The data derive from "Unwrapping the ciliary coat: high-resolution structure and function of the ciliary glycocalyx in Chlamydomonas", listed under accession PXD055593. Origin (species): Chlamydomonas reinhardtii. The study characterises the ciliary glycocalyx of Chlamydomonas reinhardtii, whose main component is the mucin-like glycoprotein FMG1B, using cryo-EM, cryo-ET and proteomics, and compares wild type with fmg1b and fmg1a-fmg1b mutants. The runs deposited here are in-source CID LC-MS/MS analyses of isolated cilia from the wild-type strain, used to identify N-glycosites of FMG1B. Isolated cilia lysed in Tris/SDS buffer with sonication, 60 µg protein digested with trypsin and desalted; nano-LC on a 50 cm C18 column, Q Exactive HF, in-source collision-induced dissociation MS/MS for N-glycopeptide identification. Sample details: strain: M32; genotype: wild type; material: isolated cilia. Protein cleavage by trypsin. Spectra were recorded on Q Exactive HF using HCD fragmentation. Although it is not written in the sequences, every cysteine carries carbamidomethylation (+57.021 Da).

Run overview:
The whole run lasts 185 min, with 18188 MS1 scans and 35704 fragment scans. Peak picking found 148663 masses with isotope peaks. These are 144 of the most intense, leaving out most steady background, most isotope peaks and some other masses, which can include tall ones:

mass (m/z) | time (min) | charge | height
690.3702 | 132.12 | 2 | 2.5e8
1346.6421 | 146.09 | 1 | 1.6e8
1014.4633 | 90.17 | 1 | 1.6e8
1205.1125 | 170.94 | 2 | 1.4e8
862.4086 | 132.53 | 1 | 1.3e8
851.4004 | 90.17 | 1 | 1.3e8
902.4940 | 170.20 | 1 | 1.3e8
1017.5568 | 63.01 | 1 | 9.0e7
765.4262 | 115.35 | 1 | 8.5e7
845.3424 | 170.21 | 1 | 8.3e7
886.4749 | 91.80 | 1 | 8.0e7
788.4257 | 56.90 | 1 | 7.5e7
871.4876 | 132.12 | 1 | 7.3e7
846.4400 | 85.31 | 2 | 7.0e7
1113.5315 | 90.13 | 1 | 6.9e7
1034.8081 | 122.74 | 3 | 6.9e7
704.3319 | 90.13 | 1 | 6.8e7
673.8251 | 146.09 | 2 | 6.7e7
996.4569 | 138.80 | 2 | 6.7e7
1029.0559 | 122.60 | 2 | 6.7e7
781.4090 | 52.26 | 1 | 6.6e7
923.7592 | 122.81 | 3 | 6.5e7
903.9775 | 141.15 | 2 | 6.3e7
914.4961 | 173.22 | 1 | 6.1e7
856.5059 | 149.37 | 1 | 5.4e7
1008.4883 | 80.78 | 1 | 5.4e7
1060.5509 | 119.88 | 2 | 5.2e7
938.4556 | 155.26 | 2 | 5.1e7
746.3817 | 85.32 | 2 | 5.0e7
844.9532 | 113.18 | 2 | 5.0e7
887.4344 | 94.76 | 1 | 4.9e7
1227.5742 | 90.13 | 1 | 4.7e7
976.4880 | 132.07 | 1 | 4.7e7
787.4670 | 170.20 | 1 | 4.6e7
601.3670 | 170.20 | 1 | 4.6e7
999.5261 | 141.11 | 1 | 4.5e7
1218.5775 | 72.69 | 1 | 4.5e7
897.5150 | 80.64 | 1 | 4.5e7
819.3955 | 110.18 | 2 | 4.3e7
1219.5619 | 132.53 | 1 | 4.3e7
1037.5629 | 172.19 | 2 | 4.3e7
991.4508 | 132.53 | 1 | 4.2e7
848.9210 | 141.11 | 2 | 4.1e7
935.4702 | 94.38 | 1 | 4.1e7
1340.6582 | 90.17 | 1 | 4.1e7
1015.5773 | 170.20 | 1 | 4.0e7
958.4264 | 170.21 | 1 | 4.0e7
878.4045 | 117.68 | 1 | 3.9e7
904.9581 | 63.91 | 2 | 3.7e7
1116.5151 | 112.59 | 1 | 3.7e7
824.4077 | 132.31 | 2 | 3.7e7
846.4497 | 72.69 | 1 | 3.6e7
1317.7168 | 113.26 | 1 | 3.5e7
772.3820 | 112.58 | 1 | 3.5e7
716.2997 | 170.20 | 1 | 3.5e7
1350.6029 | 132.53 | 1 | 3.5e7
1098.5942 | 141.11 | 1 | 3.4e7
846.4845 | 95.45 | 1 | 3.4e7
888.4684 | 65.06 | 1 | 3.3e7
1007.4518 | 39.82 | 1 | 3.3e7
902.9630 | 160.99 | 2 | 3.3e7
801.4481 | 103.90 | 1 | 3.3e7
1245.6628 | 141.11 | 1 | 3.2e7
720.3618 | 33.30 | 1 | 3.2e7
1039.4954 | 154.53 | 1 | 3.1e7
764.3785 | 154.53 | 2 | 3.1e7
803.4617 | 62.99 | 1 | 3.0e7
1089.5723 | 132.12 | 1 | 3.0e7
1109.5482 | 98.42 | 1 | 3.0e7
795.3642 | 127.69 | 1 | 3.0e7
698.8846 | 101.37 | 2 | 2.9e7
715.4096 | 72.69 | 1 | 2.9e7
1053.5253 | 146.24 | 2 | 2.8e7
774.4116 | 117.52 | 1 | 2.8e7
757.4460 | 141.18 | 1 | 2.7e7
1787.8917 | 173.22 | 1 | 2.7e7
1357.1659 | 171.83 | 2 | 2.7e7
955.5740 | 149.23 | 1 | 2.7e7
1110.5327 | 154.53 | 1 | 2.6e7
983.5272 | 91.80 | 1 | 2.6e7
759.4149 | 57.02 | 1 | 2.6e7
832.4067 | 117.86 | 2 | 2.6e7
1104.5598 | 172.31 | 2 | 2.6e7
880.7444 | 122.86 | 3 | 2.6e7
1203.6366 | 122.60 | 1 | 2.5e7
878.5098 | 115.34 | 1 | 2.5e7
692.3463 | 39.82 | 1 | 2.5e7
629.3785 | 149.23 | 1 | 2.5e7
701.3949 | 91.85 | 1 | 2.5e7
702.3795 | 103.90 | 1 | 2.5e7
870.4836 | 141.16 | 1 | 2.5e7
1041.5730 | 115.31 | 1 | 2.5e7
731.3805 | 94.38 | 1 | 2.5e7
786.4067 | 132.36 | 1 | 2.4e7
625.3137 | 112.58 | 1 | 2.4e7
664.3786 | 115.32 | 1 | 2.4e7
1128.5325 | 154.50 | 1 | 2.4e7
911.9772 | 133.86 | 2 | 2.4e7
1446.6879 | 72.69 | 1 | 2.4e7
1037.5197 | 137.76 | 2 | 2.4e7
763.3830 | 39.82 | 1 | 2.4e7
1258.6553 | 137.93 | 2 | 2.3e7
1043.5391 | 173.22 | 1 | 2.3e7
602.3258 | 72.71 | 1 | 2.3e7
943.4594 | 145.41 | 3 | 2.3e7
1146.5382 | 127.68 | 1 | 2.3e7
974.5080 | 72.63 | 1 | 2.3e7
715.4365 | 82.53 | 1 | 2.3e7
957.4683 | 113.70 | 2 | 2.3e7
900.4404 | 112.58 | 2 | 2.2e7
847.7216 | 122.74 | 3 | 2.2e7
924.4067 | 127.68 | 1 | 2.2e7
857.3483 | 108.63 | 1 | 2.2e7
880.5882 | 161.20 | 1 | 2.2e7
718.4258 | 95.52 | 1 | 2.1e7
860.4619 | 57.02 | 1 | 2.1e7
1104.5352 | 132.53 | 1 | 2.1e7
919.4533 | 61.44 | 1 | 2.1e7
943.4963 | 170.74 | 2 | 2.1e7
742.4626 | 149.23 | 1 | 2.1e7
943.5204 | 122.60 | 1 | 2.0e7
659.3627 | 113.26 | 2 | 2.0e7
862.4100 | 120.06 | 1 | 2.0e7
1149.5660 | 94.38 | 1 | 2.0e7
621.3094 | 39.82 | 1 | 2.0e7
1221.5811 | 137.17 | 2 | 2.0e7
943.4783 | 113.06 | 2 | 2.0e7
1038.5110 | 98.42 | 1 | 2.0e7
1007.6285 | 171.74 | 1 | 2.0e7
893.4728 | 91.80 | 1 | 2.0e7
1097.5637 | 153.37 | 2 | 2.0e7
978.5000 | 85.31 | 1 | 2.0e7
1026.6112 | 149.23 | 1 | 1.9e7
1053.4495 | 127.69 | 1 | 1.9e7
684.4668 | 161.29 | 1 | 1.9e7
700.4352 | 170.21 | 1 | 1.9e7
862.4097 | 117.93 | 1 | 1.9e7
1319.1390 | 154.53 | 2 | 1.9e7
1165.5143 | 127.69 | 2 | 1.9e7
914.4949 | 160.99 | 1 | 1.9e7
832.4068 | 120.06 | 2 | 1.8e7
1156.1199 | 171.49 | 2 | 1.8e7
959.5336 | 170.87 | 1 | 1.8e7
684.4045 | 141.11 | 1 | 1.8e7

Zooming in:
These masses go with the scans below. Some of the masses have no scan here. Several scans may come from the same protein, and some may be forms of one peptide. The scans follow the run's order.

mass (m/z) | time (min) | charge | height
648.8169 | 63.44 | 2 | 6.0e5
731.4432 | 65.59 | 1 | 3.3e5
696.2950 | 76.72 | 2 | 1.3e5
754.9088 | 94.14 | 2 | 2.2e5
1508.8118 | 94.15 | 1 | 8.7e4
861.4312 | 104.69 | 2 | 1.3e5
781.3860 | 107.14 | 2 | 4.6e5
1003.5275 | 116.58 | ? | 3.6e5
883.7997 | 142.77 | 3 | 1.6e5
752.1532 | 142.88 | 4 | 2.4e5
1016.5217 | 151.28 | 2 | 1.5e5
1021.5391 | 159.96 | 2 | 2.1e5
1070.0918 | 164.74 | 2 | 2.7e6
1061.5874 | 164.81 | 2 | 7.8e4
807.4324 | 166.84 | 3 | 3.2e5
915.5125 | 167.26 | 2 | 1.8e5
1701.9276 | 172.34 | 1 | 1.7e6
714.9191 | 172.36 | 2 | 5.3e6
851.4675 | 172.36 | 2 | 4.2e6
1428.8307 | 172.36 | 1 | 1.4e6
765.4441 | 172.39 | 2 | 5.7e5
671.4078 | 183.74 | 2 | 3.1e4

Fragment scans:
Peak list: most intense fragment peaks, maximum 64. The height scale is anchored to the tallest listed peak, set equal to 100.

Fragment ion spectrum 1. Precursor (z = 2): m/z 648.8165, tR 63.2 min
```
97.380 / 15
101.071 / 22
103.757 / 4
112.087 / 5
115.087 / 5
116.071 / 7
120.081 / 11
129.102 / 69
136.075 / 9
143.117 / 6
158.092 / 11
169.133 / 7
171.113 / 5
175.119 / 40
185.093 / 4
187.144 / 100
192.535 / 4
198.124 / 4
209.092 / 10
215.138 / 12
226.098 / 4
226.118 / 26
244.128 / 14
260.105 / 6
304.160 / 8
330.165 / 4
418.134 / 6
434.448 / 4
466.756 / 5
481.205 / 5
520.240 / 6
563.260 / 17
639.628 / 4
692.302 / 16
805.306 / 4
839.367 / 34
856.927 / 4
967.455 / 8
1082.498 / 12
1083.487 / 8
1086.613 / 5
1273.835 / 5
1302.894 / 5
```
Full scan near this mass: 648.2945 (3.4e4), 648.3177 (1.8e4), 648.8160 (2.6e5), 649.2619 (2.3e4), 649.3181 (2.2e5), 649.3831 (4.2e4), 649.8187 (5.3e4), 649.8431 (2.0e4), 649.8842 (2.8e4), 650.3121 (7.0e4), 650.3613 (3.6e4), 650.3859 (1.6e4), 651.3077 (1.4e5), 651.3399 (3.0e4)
ID: TLDKFEMQER
Conf.: very high, 99%
From: Phototropin (PHOT, Q8LPD9)
Fragment assignments:
  101.071 imm Q
  112.087 imm R-NH3
  120.081 imm F
  158.092 y1-NH3
  175.119 y1
  187.144 a2
  215.138 b2
  244.128 internal DK
  260.105 internal MQ
  304.160 y2
  330.165 b3
  520.240 internal DKFE
  563.260 y4
  692.302 y5
  839.367 y6
  967.455 y7
  1082.498 y8

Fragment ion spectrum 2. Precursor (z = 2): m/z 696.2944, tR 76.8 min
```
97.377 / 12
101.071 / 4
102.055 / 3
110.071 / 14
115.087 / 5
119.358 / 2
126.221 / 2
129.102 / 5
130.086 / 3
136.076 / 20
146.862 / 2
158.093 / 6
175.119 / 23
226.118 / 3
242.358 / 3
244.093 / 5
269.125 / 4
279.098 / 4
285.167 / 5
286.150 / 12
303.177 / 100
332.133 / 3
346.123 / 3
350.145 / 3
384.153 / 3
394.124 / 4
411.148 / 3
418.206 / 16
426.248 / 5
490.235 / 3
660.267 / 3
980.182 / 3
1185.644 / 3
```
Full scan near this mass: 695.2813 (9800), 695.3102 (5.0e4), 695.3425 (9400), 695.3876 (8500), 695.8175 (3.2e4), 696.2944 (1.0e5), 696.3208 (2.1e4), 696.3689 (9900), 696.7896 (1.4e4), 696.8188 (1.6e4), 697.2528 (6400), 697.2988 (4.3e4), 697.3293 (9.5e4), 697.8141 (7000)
ID: unassigned

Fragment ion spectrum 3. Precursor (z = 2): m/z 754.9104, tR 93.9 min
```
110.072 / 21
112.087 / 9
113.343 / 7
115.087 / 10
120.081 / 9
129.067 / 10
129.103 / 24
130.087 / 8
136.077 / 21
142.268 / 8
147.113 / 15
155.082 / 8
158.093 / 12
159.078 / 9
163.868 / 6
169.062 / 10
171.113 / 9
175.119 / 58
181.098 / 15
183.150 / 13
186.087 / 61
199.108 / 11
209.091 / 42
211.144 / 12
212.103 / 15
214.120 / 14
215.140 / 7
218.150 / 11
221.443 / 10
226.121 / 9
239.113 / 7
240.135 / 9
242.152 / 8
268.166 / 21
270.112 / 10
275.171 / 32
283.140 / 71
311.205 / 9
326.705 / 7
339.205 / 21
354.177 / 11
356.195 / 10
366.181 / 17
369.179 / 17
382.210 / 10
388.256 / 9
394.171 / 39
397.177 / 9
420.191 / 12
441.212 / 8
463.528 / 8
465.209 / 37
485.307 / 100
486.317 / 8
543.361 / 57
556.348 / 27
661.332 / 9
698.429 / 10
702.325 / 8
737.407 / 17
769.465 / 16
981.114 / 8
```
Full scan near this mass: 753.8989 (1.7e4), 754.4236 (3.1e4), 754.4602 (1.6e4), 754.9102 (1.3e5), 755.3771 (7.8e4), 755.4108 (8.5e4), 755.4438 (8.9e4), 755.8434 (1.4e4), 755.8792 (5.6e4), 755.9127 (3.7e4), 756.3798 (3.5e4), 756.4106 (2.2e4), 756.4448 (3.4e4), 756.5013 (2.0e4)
ID: EPGQASAVAAAAPLGAK
Conf.: very high, 99%
From: Phototropin (PHOT, Q8LPD9)
Fragment assignments:
  129.103 y1-H2O
  130.087 y1-NH3
  147.113 y1
  199.108 a2
  209.091 b2-H2O
  214.120 internal AAA
  218.150 y2
  240.135 internal AAP
  242.152 internal AVA
  268.166 internal PLG
  275.171 y3
  283.140 internal PGQ
  339.205 internal APLG
  354.177 internal PGQA
  388.256 y4
  394.171 b4-H2O
  441.212 internal PGQAS
  465.209 b5-H2O
  485.307 y5
  556.348 y6
  698.429 y8
  769.465 y9

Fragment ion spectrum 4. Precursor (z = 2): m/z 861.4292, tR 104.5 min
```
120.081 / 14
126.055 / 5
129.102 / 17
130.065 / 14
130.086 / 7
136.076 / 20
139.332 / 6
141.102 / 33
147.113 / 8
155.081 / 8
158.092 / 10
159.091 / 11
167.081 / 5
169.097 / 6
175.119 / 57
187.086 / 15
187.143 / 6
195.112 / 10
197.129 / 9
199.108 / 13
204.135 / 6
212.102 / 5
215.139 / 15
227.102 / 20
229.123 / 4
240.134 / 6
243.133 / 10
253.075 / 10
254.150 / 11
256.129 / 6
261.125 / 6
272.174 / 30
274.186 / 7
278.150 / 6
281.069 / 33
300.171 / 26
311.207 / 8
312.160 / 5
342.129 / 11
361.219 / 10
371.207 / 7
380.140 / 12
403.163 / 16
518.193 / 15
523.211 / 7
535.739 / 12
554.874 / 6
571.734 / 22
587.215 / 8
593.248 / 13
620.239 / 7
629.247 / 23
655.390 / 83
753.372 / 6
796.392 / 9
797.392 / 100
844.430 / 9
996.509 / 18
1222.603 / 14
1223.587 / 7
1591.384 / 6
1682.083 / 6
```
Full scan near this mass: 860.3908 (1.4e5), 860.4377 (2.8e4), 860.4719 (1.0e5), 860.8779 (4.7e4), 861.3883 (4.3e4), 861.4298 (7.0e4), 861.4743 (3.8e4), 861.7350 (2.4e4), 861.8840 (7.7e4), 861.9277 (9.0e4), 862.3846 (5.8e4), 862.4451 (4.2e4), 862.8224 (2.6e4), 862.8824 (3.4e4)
ID: LWAEPEPEDPAAVAAR
Conf.: high, 90%
From: Uncharacterized protein (CHLRE_07g354850v5, A0A2K3DLM1)
Fragment assignments:
  158.092 y1-NH3
  159.091 imm W
  175.119 y1
  240.134 internal PAA
  272.174 a2
  300.171 b2
  342.129 internal PED
  371.207 b3
  655.390 y7
  996.509 y10
  1222.603 y12

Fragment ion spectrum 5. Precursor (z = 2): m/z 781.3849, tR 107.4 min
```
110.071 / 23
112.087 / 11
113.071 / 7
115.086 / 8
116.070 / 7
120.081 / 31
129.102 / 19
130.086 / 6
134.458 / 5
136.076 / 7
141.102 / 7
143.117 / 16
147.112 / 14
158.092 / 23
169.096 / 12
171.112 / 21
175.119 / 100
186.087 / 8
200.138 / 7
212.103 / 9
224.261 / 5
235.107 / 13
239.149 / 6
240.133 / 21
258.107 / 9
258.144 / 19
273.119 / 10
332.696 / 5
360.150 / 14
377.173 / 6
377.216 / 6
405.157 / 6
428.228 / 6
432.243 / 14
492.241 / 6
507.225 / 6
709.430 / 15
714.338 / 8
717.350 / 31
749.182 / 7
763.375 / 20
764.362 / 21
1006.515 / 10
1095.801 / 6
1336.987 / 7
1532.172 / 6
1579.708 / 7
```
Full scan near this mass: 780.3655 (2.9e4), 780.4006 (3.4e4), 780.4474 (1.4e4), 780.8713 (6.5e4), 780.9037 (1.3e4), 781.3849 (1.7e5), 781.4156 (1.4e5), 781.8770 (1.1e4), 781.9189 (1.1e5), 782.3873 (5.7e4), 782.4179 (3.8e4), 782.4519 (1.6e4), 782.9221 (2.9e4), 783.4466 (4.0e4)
ID: none found

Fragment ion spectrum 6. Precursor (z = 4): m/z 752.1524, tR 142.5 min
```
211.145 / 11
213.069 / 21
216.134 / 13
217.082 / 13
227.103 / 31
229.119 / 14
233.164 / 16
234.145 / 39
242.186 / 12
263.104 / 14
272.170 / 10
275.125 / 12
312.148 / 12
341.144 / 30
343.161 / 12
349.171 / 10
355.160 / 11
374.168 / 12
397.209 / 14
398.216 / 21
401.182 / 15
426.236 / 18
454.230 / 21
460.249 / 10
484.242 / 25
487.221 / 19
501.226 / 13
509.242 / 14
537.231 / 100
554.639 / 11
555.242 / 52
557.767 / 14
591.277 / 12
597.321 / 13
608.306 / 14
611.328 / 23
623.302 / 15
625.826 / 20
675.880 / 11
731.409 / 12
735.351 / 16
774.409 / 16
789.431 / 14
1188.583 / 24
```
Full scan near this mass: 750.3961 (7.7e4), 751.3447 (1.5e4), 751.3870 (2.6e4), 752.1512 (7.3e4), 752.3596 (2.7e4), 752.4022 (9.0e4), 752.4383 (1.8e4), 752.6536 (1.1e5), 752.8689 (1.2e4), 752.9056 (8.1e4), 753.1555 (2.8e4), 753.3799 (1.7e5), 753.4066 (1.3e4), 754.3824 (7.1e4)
ID: DLKPENILLHHTGHVLLTDFDLSYSK
Conf.: low, 60%
From: Phototropin (PHOT, Q8LPD9), if the peptide is right
Fragment assignments:
  216.134 y2-H2O
  229.119 b2
  234.145 y2
  397.209 y3
  484.242 y4
  597.321 y5
  1188.583 y10

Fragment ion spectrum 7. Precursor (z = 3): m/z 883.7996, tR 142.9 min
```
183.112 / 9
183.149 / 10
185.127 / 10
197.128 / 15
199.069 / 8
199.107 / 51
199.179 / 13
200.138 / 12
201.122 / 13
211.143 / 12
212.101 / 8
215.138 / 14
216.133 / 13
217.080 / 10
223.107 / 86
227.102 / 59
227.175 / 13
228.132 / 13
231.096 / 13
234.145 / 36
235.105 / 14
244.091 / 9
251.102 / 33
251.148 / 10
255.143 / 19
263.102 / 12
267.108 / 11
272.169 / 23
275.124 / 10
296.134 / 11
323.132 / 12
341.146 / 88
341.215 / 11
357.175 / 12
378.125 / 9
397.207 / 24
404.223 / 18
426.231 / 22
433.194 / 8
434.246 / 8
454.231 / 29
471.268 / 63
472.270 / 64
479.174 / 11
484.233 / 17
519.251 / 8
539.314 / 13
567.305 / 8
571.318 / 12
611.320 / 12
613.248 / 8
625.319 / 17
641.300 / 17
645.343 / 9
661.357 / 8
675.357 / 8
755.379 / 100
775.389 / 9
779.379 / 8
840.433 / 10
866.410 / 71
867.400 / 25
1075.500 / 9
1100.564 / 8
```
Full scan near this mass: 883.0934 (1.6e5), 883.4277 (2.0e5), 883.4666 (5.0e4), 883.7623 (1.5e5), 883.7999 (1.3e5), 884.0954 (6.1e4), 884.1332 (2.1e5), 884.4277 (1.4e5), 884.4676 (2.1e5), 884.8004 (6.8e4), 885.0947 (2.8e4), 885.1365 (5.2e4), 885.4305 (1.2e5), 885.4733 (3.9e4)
ID: PENILLHHTGHVLLTDFDLSYSK
Conf.: moderate, 80%
From: Phototropin (PHOT, Q8LPD9), if the peptide is right
Fragment assignments:
  199.107 y3²⁺
  216.133 y2-H2O
  227.102 b2
  234.145 y2
  296.134 internal HTG
  323.132 b3-H2O
  341.146 b3
  357.175 internal ENI
  397.207 y3
  433.194 internal HHTG
  454.231 b4
  479.174 internal TDFD
  484.233 y4
  567.305 b5
  625.319 b11²⁺
  1075.500 y9

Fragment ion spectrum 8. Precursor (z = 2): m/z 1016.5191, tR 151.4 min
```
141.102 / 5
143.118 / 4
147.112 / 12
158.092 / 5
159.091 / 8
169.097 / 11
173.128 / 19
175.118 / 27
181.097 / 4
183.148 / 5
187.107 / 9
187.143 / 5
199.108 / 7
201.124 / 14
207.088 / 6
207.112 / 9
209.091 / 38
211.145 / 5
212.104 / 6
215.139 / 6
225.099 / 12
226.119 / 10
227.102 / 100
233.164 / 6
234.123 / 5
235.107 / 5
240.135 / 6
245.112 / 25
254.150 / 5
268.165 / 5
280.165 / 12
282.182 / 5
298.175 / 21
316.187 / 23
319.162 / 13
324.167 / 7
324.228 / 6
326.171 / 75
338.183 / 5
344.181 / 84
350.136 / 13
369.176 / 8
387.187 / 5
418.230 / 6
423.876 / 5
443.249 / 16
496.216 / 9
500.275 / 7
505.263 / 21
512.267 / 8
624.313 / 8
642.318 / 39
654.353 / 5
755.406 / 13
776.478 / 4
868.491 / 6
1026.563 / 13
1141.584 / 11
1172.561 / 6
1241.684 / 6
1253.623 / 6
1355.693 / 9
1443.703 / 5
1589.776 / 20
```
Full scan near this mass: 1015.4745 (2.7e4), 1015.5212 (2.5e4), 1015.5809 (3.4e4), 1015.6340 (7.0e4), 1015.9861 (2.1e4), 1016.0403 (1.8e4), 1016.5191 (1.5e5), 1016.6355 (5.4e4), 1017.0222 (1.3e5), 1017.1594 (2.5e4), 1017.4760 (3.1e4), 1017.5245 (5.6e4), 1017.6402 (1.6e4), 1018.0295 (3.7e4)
ID: [Acetyl]-TTVVSFDVDGTLIHSVGDK
Conf.: very high, 99%
From: Halo-acid dehalogenase-like hydrolase (HDH1, Q4KX33)
Fragment assignments:
  147.112 y1
  169.097 internal VS-H2O
  173.128 internal TV-CO
  187.107 internal VS
  187.143 internal TL-CO
  201.124 internal TV
  207.088 internal HS-H2O
  207.112 internal SF-CO
  215.139 internal TL
  225.099 internal HS
  227.102 b2-H2O
  235.107 internal SF
  245.112 b2
  316.187 a3
  319.162 y3
  324.167 internal HSV
  326.171 b3-H2O
  338.183 internal IHS
  344.181 b3
  350.136 internal SFD
  387.187 internal DGTL
  418.230 y4
  443.249 b4
  505.263 y5
  512.267 b5-H2O
  624.313 y6-H2O
  642.318 y6
  755.406 y7
  868.491 y8
  1026.563 y10
  1141.584 y11
  1355.693 y13
  1589.776 y15

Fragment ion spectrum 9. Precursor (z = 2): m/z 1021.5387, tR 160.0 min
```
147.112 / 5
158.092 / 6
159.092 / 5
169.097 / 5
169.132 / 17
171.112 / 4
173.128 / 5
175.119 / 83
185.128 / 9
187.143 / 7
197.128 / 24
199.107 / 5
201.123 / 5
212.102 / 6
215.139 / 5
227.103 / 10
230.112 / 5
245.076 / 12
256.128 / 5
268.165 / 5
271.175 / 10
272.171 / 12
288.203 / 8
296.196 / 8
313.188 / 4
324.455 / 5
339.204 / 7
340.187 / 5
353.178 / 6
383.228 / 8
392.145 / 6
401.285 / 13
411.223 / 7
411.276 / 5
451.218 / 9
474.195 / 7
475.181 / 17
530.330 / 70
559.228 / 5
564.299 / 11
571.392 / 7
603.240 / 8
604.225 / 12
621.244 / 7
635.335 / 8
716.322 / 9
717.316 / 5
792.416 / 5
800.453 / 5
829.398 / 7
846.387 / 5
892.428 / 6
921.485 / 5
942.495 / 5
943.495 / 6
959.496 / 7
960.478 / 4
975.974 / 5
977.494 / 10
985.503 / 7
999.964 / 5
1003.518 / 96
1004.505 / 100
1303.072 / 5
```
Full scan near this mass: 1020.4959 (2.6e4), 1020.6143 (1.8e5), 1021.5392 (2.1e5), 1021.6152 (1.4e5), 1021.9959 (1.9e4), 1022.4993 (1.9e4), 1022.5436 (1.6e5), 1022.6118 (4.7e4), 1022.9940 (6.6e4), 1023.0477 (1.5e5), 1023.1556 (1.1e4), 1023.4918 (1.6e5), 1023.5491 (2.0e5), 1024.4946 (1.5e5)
ID: none found

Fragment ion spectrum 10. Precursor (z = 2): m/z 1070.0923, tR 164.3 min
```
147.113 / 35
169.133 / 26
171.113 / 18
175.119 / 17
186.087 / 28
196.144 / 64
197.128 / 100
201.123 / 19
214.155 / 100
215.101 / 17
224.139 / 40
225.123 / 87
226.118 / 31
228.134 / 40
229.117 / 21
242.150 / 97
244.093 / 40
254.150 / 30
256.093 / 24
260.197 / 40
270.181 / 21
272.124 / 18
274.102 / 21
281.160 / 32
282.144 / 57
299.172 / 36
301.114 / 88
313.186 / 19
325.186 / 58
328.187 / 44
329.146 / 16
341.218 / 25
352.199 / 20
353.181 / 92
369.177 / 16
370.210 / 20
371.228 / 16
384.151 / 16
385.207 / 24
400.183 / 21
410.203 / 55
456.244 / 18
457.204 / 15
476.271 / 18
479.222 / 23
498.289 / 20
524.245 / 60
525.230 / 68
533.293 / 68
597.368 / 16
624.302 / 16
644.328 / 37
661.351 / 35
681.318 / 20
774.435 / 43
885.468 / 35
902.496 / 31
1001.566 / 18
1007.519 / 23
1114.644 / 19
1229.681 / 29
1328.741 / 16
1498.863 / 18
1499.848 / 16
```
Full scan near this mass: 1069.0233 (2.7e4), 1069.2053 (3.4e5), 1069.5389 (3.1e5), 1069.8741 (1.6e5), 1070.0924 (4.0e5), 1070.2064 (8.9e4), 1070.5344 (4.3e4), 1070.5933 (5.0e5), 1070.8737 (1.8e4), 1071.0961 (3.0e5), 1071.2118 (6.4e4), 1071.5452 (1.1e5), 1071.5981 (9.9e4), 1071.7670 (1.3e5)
ID: QLGAGDVGLVDLVQLQGSELK
Conf.: very high, 99%
From: Phototropin (PHOT, Q8LPD9)
Fragment assignments:
  147.113 y1
  171.113 internal LG
  186.087 internal QG
  201.123 internal DL-CO
  214.155 a2
  215.101 internal DV
  224.139 b2-H2O
  225.123 b2-NH3
  228.134 internal VQ
  229.117 internal DL
  242.150 b2
  244.093 internal AGD
  256.093 internal GSE-H2O
  260.197 y2
  270.181 internal VGL
  272.124 internal GDV
  274.102 internal GSE
  281.160 b3-H2O
  282.144 b3-NH3
  299.172 b3
  301.114 internal GAGD
  328.187 internal LVD
  329.146 internal GDVG
  341.218 internal LVQ
  352.199 b4-H2O
  353.181 b4-NH3
  370.210 b4
  371.228 y3-H2O
  385.207 internal DVGL
  410.203 b5-NH3
  456.244 internal DLVQ
  476.271 y4
  524.245 b6-H2O
  525.230 b6-NH3
  533.293 y5
  624.302 b7-NH3
  644.328 y6-NH3
  661.351 y6
  681.318 b8-NH3
  774.435 y7
  902.496 y8
  1001.566 y9
  1007.519 b11-H2O
  1114.644 y10
  1229.681 y11
  1328.741 y12

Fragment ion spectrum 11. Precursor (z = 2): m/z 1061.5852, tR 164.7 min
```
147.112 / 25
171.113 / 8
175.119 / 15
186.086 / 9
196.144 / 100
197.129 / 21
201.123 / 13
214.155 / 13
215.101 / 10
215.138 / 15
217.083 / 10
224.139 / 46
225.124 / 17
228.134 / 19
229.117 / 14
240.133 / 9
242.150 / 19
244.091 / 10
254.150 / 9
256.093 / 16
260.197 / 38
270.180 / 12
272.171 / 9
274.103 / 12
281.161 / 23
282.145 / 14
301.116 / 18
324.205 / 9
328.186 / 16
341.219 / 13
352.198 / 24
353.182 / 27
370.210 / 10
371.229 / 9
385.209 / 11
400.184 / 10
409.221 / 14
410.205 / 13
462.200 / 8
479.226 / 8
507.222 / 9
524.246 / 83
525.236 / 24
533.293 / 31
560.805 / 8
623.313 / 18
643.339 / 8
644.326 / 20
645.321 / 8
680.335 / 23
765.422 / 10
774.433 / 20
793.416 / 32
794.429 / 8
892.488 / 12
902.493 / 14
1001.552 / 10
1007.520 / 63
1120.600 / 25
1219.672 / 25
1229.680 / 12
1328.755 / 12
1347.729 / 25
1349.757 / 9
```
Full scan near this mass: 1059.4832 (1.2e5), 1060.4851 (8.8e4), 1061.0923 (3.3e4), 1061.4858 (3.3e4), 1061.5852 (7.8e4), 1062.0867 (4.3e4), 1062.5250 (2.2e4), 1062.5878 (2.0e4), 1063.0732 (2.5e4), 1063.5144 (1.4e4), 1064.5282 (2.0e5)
Relative to scan 10, the neutral mass is about 17.01 Da lighter. Recurring here: that scan's y1, y2, y5, y7, y8, y9, y11 and y12.
ID: [Gln->pyro-Glu]-QLGAGDVGLVDLVQLQGSELK
Conf.: very high, 99%
From: Phototropin (PHOT, Q8LPD9)
Fragment assignments:
  147.112 y1
  186.086 internal GAG
  197.129 a2
  225.124 b2
  242.150 internal LGA
  244.091 internal AGD
  254.150 a3
  256.093 internal GSE-H2O
  260.197 y2
  270.180 internal VGL
  274.103 internal GSE
  282.145 b3
  301.116 internal GAGD
  328.186 internal LVD
  341.219 internal LVQ
  353.182 b4
  370.210 internal QLQ
  371.229 y3-H2O
  385.209 internal DVGL
  410.205 b5
  507.222 b6-H2O
  525.236 b6
  533.293 y5
  643.339 y6-H2O
  644.326 y6-NH3
  774.433 y7
  902.493 y8
  1001.552 y9
  1229.680 y11
  1328.755 y12

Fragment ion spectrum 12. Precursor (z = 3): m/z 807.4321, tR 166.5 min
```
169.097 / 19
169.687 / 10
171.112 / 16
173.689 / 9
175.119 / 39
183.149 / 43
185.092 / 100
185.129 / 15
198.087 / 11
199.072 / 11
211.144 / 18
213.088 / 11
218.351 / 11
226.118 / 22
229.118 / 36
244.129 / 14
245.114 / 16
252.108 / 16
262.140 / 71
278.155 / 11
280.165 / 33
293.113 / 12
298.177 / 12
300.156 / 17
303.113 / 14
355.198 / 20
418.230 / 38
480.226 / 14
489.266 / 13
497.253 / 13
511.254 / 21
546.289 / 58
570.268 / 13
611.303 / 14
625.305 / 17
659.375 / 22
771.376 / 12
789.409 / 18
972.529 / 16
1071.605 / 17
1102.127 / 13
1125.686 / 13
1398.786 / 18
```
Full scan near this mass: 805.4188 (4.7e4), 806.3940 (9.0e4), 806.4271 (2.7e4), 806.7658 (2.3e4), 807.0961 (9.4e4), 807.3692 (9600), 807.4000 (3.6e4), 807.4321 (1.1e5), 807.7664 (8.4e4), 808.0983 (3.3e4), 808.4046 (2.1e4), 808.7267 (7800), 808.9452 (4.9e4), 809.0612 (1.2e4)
ID: SPLGCAALGGHVEVVEALLGAGVDK isolated at M+1
Conf.: very high, 99%
From: Uncharacterized protein (CHLRE_17g746697v5, A0A2K3CS38)
Fragment assignments:
  171.112 internal LG
  183.149 internal PL-CO
  185.092 b2
  185.129 internal AL
  211.144 internal PL
  229.118 internal VE
  244.129 y2-H2O
  245.114 y2-NH3
  252.108 internal GGH
  262.140 y2
  280.165 b3-H2O
  298.177 b3
  300.156 internal VEA
  303.113 internal CAA
  355.198 b4
  418.230 y4
  489.266 y5
  511.254 b11²⁺
  546.289 y6
  570.268 internal PLGCAA
  625.305 b13²⁺
  659.375 y7
  972.529 y10
  1071.605 y11
  1398.786 y14

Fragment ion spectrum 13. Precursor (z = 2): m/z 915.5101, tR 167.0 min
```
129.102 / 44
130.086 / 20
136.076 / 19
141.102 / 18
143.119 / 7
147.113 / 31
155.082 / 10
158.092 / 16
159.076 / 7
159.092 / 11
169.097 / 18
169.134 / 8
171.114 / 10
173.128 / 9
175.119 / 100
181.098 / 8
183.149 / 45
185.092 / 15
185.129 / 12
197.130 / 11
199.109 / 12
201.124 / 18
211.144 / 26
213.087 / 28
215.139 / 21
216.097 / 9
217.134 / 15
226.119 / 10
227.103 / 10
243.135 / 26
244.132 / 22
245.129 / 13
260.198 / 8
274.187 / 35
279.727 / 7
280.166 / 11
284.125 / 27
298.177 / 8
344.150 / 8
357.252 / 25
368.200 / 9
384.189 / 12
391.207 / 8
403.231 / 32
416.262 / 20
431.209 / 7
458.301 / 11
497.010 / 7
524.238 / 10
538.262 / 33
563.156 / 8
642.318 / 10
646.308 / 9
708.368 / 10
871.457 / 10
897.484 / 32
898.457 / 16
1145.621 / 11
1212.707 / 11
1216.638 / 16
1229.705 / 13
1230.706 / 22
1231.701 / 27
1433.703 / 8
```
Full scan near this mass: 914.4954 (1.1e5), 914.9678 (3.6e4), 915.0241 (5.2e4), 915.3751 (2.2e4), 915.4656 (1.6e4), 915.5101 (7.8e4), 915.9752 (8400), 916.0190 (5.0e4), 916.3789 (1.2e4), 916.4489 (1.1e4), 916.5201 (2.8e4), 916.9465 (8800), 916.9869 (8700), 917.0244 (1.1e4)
ID: KDGTPFWNLLTVTPIK
Conf.: high, 90%
From: Phototropin (PHOT, Q8LPD9)
Fragment assignments:
  129.102 y1-H2O
  130.086 y1-NH3
  147.113 y1
  159.092 imm W
  226.119 b2-H2O
  227.103 b2-NH3
  244.132 b2
  260.198 y2
  284.125 b3-NH3
  357.252 y3
  384.189 b4-H2O
  458.301 y4
  646.308 b6

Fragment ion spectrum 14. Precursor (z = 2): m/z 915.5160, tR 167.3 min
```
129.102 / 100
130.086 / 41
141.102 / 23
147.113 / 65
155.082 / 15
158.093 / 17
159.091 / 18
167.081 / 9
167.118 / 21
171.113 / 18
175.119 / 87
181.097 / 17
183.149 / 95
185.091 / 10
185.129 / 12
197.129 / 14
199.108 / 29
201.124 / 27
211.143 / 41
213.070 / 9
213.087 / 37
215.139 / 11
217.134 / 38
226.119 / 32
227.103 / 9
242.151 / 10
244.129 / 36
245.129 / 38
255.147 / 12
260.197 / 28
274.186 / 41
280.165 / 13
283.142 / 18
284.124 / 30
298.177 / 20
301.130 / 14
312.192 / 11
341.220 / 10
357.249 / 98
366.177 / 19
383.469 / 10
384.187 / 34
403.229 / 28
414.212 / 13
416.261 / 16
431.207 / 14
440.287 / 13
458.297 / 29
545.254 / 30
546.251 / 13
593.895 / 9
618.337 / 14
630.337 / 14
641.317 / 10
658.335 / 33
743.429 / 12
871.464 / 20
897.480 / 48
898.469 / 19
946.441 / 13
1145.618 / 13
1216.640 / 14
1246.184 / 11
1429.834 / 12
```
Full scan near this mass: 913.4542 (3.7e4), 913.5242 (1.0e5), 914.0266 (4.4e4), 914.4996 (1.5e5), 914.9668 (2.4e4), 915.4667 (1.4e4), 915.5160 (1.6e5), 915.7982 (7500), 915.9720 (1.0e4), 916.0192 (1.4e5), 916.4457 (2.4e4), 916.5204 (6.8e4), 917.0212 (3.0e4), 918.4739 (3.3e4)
The same precursor as scan 13 and at about the same time. Shared peaks include that scan's b2, y1, y2, y3 and y4.
ID: KDGTPFWNLLTVTPIK
Conf.: high, 90%
From: Phototropin (PHOT, Q8LPD9)
Fragment assignments:
  129.102 y1-H2O
  130.086 y1-NH3
  147.113 y1
  159.091 imm W
  226.119 b2-H2O
  227.103 b2-NH3
  244.129 b2
  260.197 y2
  280.165 internal VTP-H2O
  283.142 b3-H2O
  284.124 b3-NH3
  298.177 internal VTP
  312.192 internal TPI
  341.220 internal NLL
  357.249 y3
  384.187 b4-H2O
  414.212 internal WNL
  431.207 internal PFW
  440.287 y4-H2O
  458.297 y4
  545.254 internal PFWN
  658.335 internal PFWNL
  946.441 b8

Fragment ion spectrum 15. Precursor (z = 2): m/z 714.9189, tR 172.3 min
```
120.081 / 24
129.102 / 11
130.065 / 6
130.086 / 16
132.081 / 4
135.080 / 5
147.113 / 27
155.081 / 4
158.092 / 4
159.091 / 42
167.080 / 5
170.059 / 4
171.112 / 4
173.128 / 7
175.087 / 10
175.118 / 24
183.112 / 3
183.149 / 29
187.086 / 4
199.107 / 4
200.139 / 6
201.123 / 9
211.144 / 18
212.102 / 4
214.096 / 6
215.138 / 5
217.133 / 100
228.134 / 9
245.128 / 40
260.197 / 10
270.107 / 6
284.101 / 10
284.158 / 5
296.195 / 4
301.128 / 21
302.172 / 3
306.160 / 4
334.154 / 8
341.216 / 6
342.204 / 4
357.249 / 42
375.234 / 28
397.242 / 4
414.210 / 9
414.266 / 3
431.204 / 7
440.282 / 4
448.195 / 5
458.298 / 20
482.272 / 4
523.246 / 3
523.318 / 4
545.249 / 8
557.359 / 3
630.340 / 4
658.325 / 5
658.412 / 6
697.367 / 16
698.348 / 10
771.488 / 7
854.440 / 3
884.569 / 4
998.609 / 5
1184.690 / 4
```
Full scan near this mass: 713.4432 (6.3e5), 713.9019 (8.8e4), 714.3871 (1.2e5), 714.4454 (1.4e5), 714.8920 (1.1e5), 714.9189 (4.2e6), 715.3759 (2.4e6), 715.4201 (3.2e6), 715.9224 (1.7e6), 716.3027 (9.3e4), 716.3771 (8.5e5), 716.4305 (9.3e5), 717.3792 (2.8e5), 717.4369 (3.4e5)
Relative to scan 13, this peptide measures about 401.18 Da lighter. Shared peaks include scan 13's y1, y2, y3 and y4. Moved by the same mass: that scan's b6 to 245.128 (b2 here).
ID: PFWNLLTVTPIK
Conf.: very high, 99%
From: Phototropin (PHOT, Q8LPD9)
Fragment assignments:
  120.081 imm F
  129.102 y1-H2O
  130.086 y1-NH3
  147.113 y1
  159.091 imm W
  171.112 internal TP-CO
  173.128 internal TV-CO
  183.112 internal TV-H2O
  183.149 internal PI-CO
  199.107 internal TP
  200.139 internal NL-CO
  201.123 internal TV
  211.144 internal PI
  215.138 internal LT
  217.133 a2
  228.134 internal NL
  245.128 b2
  260.197 y2
  284.158 internal TVT-H2O
  301.128 internal WN
  302.172 internal TVT
  306.160 internal FW-CO
  334.154 internal FW
  341.216 internal NLL
  357.249 y3
  414.210 internal WNL
  431.204 b3
  440.282 y4-H2O
  448.195 internal FWN
  458.298 y4
  545.249 b4
  557.359 y5
  630.340 a5
  658.325 b5
  658.412 y6
  771.488 y7
  854.440 b7-H2O
  884.569 y8
  998.609 y9
  1184.690 y10

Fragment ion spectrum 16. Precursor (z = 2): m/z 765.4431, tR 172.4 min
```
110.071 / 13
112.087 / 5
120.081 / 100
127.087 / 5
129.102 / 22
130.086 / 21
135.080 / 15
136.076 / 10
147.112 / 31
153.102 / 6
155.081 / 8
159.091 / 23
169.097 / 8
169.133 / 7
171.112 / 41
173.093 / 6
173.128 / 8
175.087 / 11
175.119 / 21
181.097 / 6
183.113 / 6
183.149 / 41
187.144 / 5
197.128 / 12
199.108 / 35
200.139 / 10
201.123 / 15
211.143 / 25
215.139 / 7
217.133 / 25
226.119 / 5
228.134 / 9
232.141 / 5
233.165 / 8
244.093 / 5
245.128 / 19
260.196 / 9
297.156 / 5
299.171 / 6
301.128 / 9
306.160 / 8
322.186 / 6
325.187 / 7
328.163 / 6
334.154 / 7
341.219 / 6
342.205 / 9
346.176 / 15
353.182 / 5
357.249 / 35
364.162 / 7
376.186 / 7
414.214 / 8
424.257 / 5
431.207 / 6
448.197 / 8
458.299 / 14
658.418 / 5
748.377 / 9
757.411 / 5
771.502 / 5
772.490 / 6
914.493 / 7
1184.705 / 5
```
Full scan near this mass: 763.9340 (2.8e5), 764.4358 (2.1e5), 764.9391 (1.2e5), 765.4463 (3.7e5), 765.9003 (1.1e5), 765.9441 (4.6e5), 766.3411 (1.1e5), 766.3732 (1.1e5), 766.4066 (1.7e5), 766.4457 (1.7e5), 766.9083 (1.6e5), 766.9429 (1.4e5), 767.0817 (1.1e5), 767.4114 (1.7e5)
Relative to scan 15, the neutral mass is about 101.05 Da heavier. The two peak together, so the shorter may have broken off the longer in the ion source. The peaks in common include that scan's y1, y2, y3, y4, y6, y7 and y10. Moved by the same mass: scan 15's b2 to 346.176 (b3 here).
ID: TPFWNLLTVTPIK
Conf.: very high, 99%
From: Phototropin (PHOT, Q8LPD9)
Fragment assignments:
  120.081 imm F
  129.102 y1-H2O
  130.086 y1-NH3
  147.112 y1
  159.091 imm W
  171.112 a2
  173.128 internal TV-CO
  181.097 b2-H2O
  183.113 internal TV-H2O
  183.149 internal PI-CO
  187.144 internal LT-CO
  197.128 internal LT-H2O
  199.108 b2
  200.139 internal NL-CO
  201.123 internal TV
  211.143 internal PI
  215.139 internal LT
  217.133 internal PF-CO
  228.134 internal NL
  245.128 internal PF
  260.196 y2
  301.128 internal WN
  306.160 internal FW-CO
  328.163 b3-H2O
  334.154 internal FW
  341.219 internal NLL
  346.176 b3
  357.249 y3
  414.214 internal WNL
  431.207 internal PFW
  448.197 internal FWN
  458.299 y4
  658.418 y6
  771.502 y7
  1184.705 y10

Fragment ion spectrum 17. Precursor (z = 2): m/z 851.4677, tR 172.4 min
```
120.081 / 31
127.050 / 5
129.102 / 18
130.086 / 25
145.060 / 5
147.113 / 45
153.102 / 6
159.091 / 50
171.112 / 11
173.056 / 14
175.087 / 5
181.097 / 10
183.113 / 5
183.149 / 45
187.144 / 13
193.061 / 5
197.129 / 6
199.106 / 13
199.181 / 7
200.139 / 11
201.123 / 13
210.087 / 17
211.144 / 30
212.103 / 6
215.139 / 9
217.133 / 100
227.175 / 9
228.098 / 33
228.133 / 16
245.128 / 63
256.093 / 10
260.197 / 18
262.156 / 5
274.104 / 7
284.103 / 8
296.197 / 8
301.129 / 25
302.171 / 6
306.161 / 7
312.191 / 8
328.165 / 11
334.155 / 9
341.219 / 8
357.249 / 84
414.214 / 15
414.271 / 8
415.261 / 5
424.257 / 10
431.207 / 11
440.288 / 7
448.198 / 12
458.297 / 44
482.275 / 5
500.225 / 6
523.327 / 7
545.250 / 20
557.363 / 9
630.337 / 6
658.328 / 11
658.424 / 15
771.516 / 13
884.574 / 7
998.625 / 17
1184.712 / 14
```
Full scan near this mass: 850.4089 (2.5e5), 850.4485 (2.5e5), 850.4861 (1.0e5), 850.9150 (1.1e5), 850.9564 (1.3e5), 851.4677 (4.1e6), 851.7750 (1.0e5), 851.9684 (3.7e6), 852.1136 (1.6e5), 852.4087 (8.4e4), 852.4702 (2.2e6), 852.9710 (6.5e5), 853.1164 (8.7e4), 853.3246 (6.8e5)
Relative to scan 13, the neutral mass is about 128.08 Da lighter. Shared peaks include scan 13's y1, y2, y3 and y4.
ID: DGTPFWNLLTVTPIK
Conf.: very high, 99%
From: Phototropin (PHOT, Q8LPD9)
Fragment assignments:
  120.081 imm F
  129.102 y1-H2O
  130.086 y1-NH3
  145.060 a2
  147.113 y1
  159.091 imm W
  173.056 b2
  256.093 b3-H2O
  260.197 y2
  274.104 b3
  302.171 internal TVT
  312.191 internal TPI
  341.219 internal NLL
  357.249 y3
  414.214 internal WNL
  431.207 internal PFW
  440.288 y4-H2O
  448.198 internal FWN
  458.297 y4
  545.250 internal PFWN
  557.363 y5
  884.574 y8
  998.625 y9
  1184.712 y10

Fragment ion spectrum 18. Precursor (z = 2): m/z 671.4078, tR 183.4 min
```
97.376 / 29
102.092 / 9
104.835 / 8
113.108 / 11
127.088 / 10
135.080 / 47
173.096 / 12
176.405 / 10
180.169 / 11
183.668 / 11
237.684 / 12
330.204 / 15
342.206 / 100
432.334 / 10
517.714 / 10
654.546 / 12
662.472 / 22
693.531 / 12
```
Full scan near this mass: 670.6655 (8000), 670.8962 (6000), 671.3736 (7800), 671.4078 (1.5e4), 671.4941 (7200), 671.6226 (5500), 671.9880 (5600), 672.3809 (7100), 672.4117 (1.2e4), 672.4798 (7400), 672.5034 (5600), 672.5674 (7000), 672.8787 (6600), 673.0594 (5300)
ID: VIELGRTIRER
Conf.: low, 60%
From: isoleucine--tRNA ligase (CHLRE_16g651750v5, A8J9F3), if the peptide is right
Fragment assignments:
  342.206 b3

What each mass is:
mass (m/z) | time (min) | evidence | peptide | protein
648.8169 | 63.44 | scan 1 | TLDKFEMQER | PHOT
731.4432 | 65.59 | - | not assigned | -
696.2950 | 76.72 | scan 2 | not assigned | -
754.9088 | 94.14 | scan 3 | EPGQASAVAAAAPLGAK | PHOT
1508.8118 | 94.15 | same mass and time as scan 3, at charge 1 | EPGQASAVAAAAPLGAK | PHOT
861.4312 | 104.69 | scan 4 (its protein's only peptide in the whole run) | LWAEPEPEDPAAVAAR | Uncharacterized protein (A0A2K3DLM1) (rests on one peptide)
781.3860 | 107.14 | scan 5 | not assigned | -
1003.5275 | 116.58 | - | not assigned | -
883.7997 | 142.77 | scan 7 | PENILLHHTGHVLLTDFDLSYSK (uncertain) | PHOT, if the peptide is right
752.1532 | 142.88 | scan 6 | DLKPENILLHHTGHVLLTDFDLSYSK (uncertain) | PHOT, if the peptide is right
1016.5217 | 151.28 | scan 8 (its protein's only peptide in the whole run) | [Acetyl]-TTVVSFDVDGTLIHSVGDK | HDH1 (rests on one peptide)
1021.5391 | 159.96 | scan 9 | not assigned | -
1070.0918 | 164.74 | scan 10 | QLGAGDVGLVDLVQLQGSELK | PHOT
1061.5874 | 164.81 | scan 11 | [Gln->pyro-Glu]-QLGAGDVGLVDLVQLQGSELK | PHOT
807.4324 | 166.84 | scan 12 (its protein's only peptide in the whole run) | SPLGCAALGGHVEVVEALLGAGVDK isolated at M+1 | Uncharacterized protein (A0A2K3CS38) (rests on one peptide)
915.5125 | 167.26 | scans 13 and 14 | KDGTPFWNLLTVTPIK | PHOT
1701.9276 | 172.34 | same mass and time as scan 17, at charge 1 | DGTPFWNLLTVTPIK | PHOT
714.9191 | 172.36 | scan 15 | PFWNLLTVTPIK | PHOT
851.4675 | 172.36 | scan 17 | DGTPFWNLLTVTPIK | PHOT
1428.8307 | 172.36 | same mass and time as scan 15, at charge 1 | PFWNLLTVTPIK | PHOT
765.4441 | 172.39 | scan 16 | TPFWNLLTVTPIK | PHOT
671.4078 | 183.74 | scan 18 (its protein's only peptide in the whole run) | VIELGRTIRER (uncertain) | isoleucine--tRNA ligase (A8J9F3), if the peptide is right (rests on one peptide)

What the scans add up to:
- Scans 1, 3, 10, 11, 13, 14, 15, 16 and 17: 7 peptides of Phototropin (PHOT, Q8LPD9). These scans cover residues 92-107, 171-187, 409-429 and 434-443 of its 749 residues. Scans 6 and 7 may belong here too.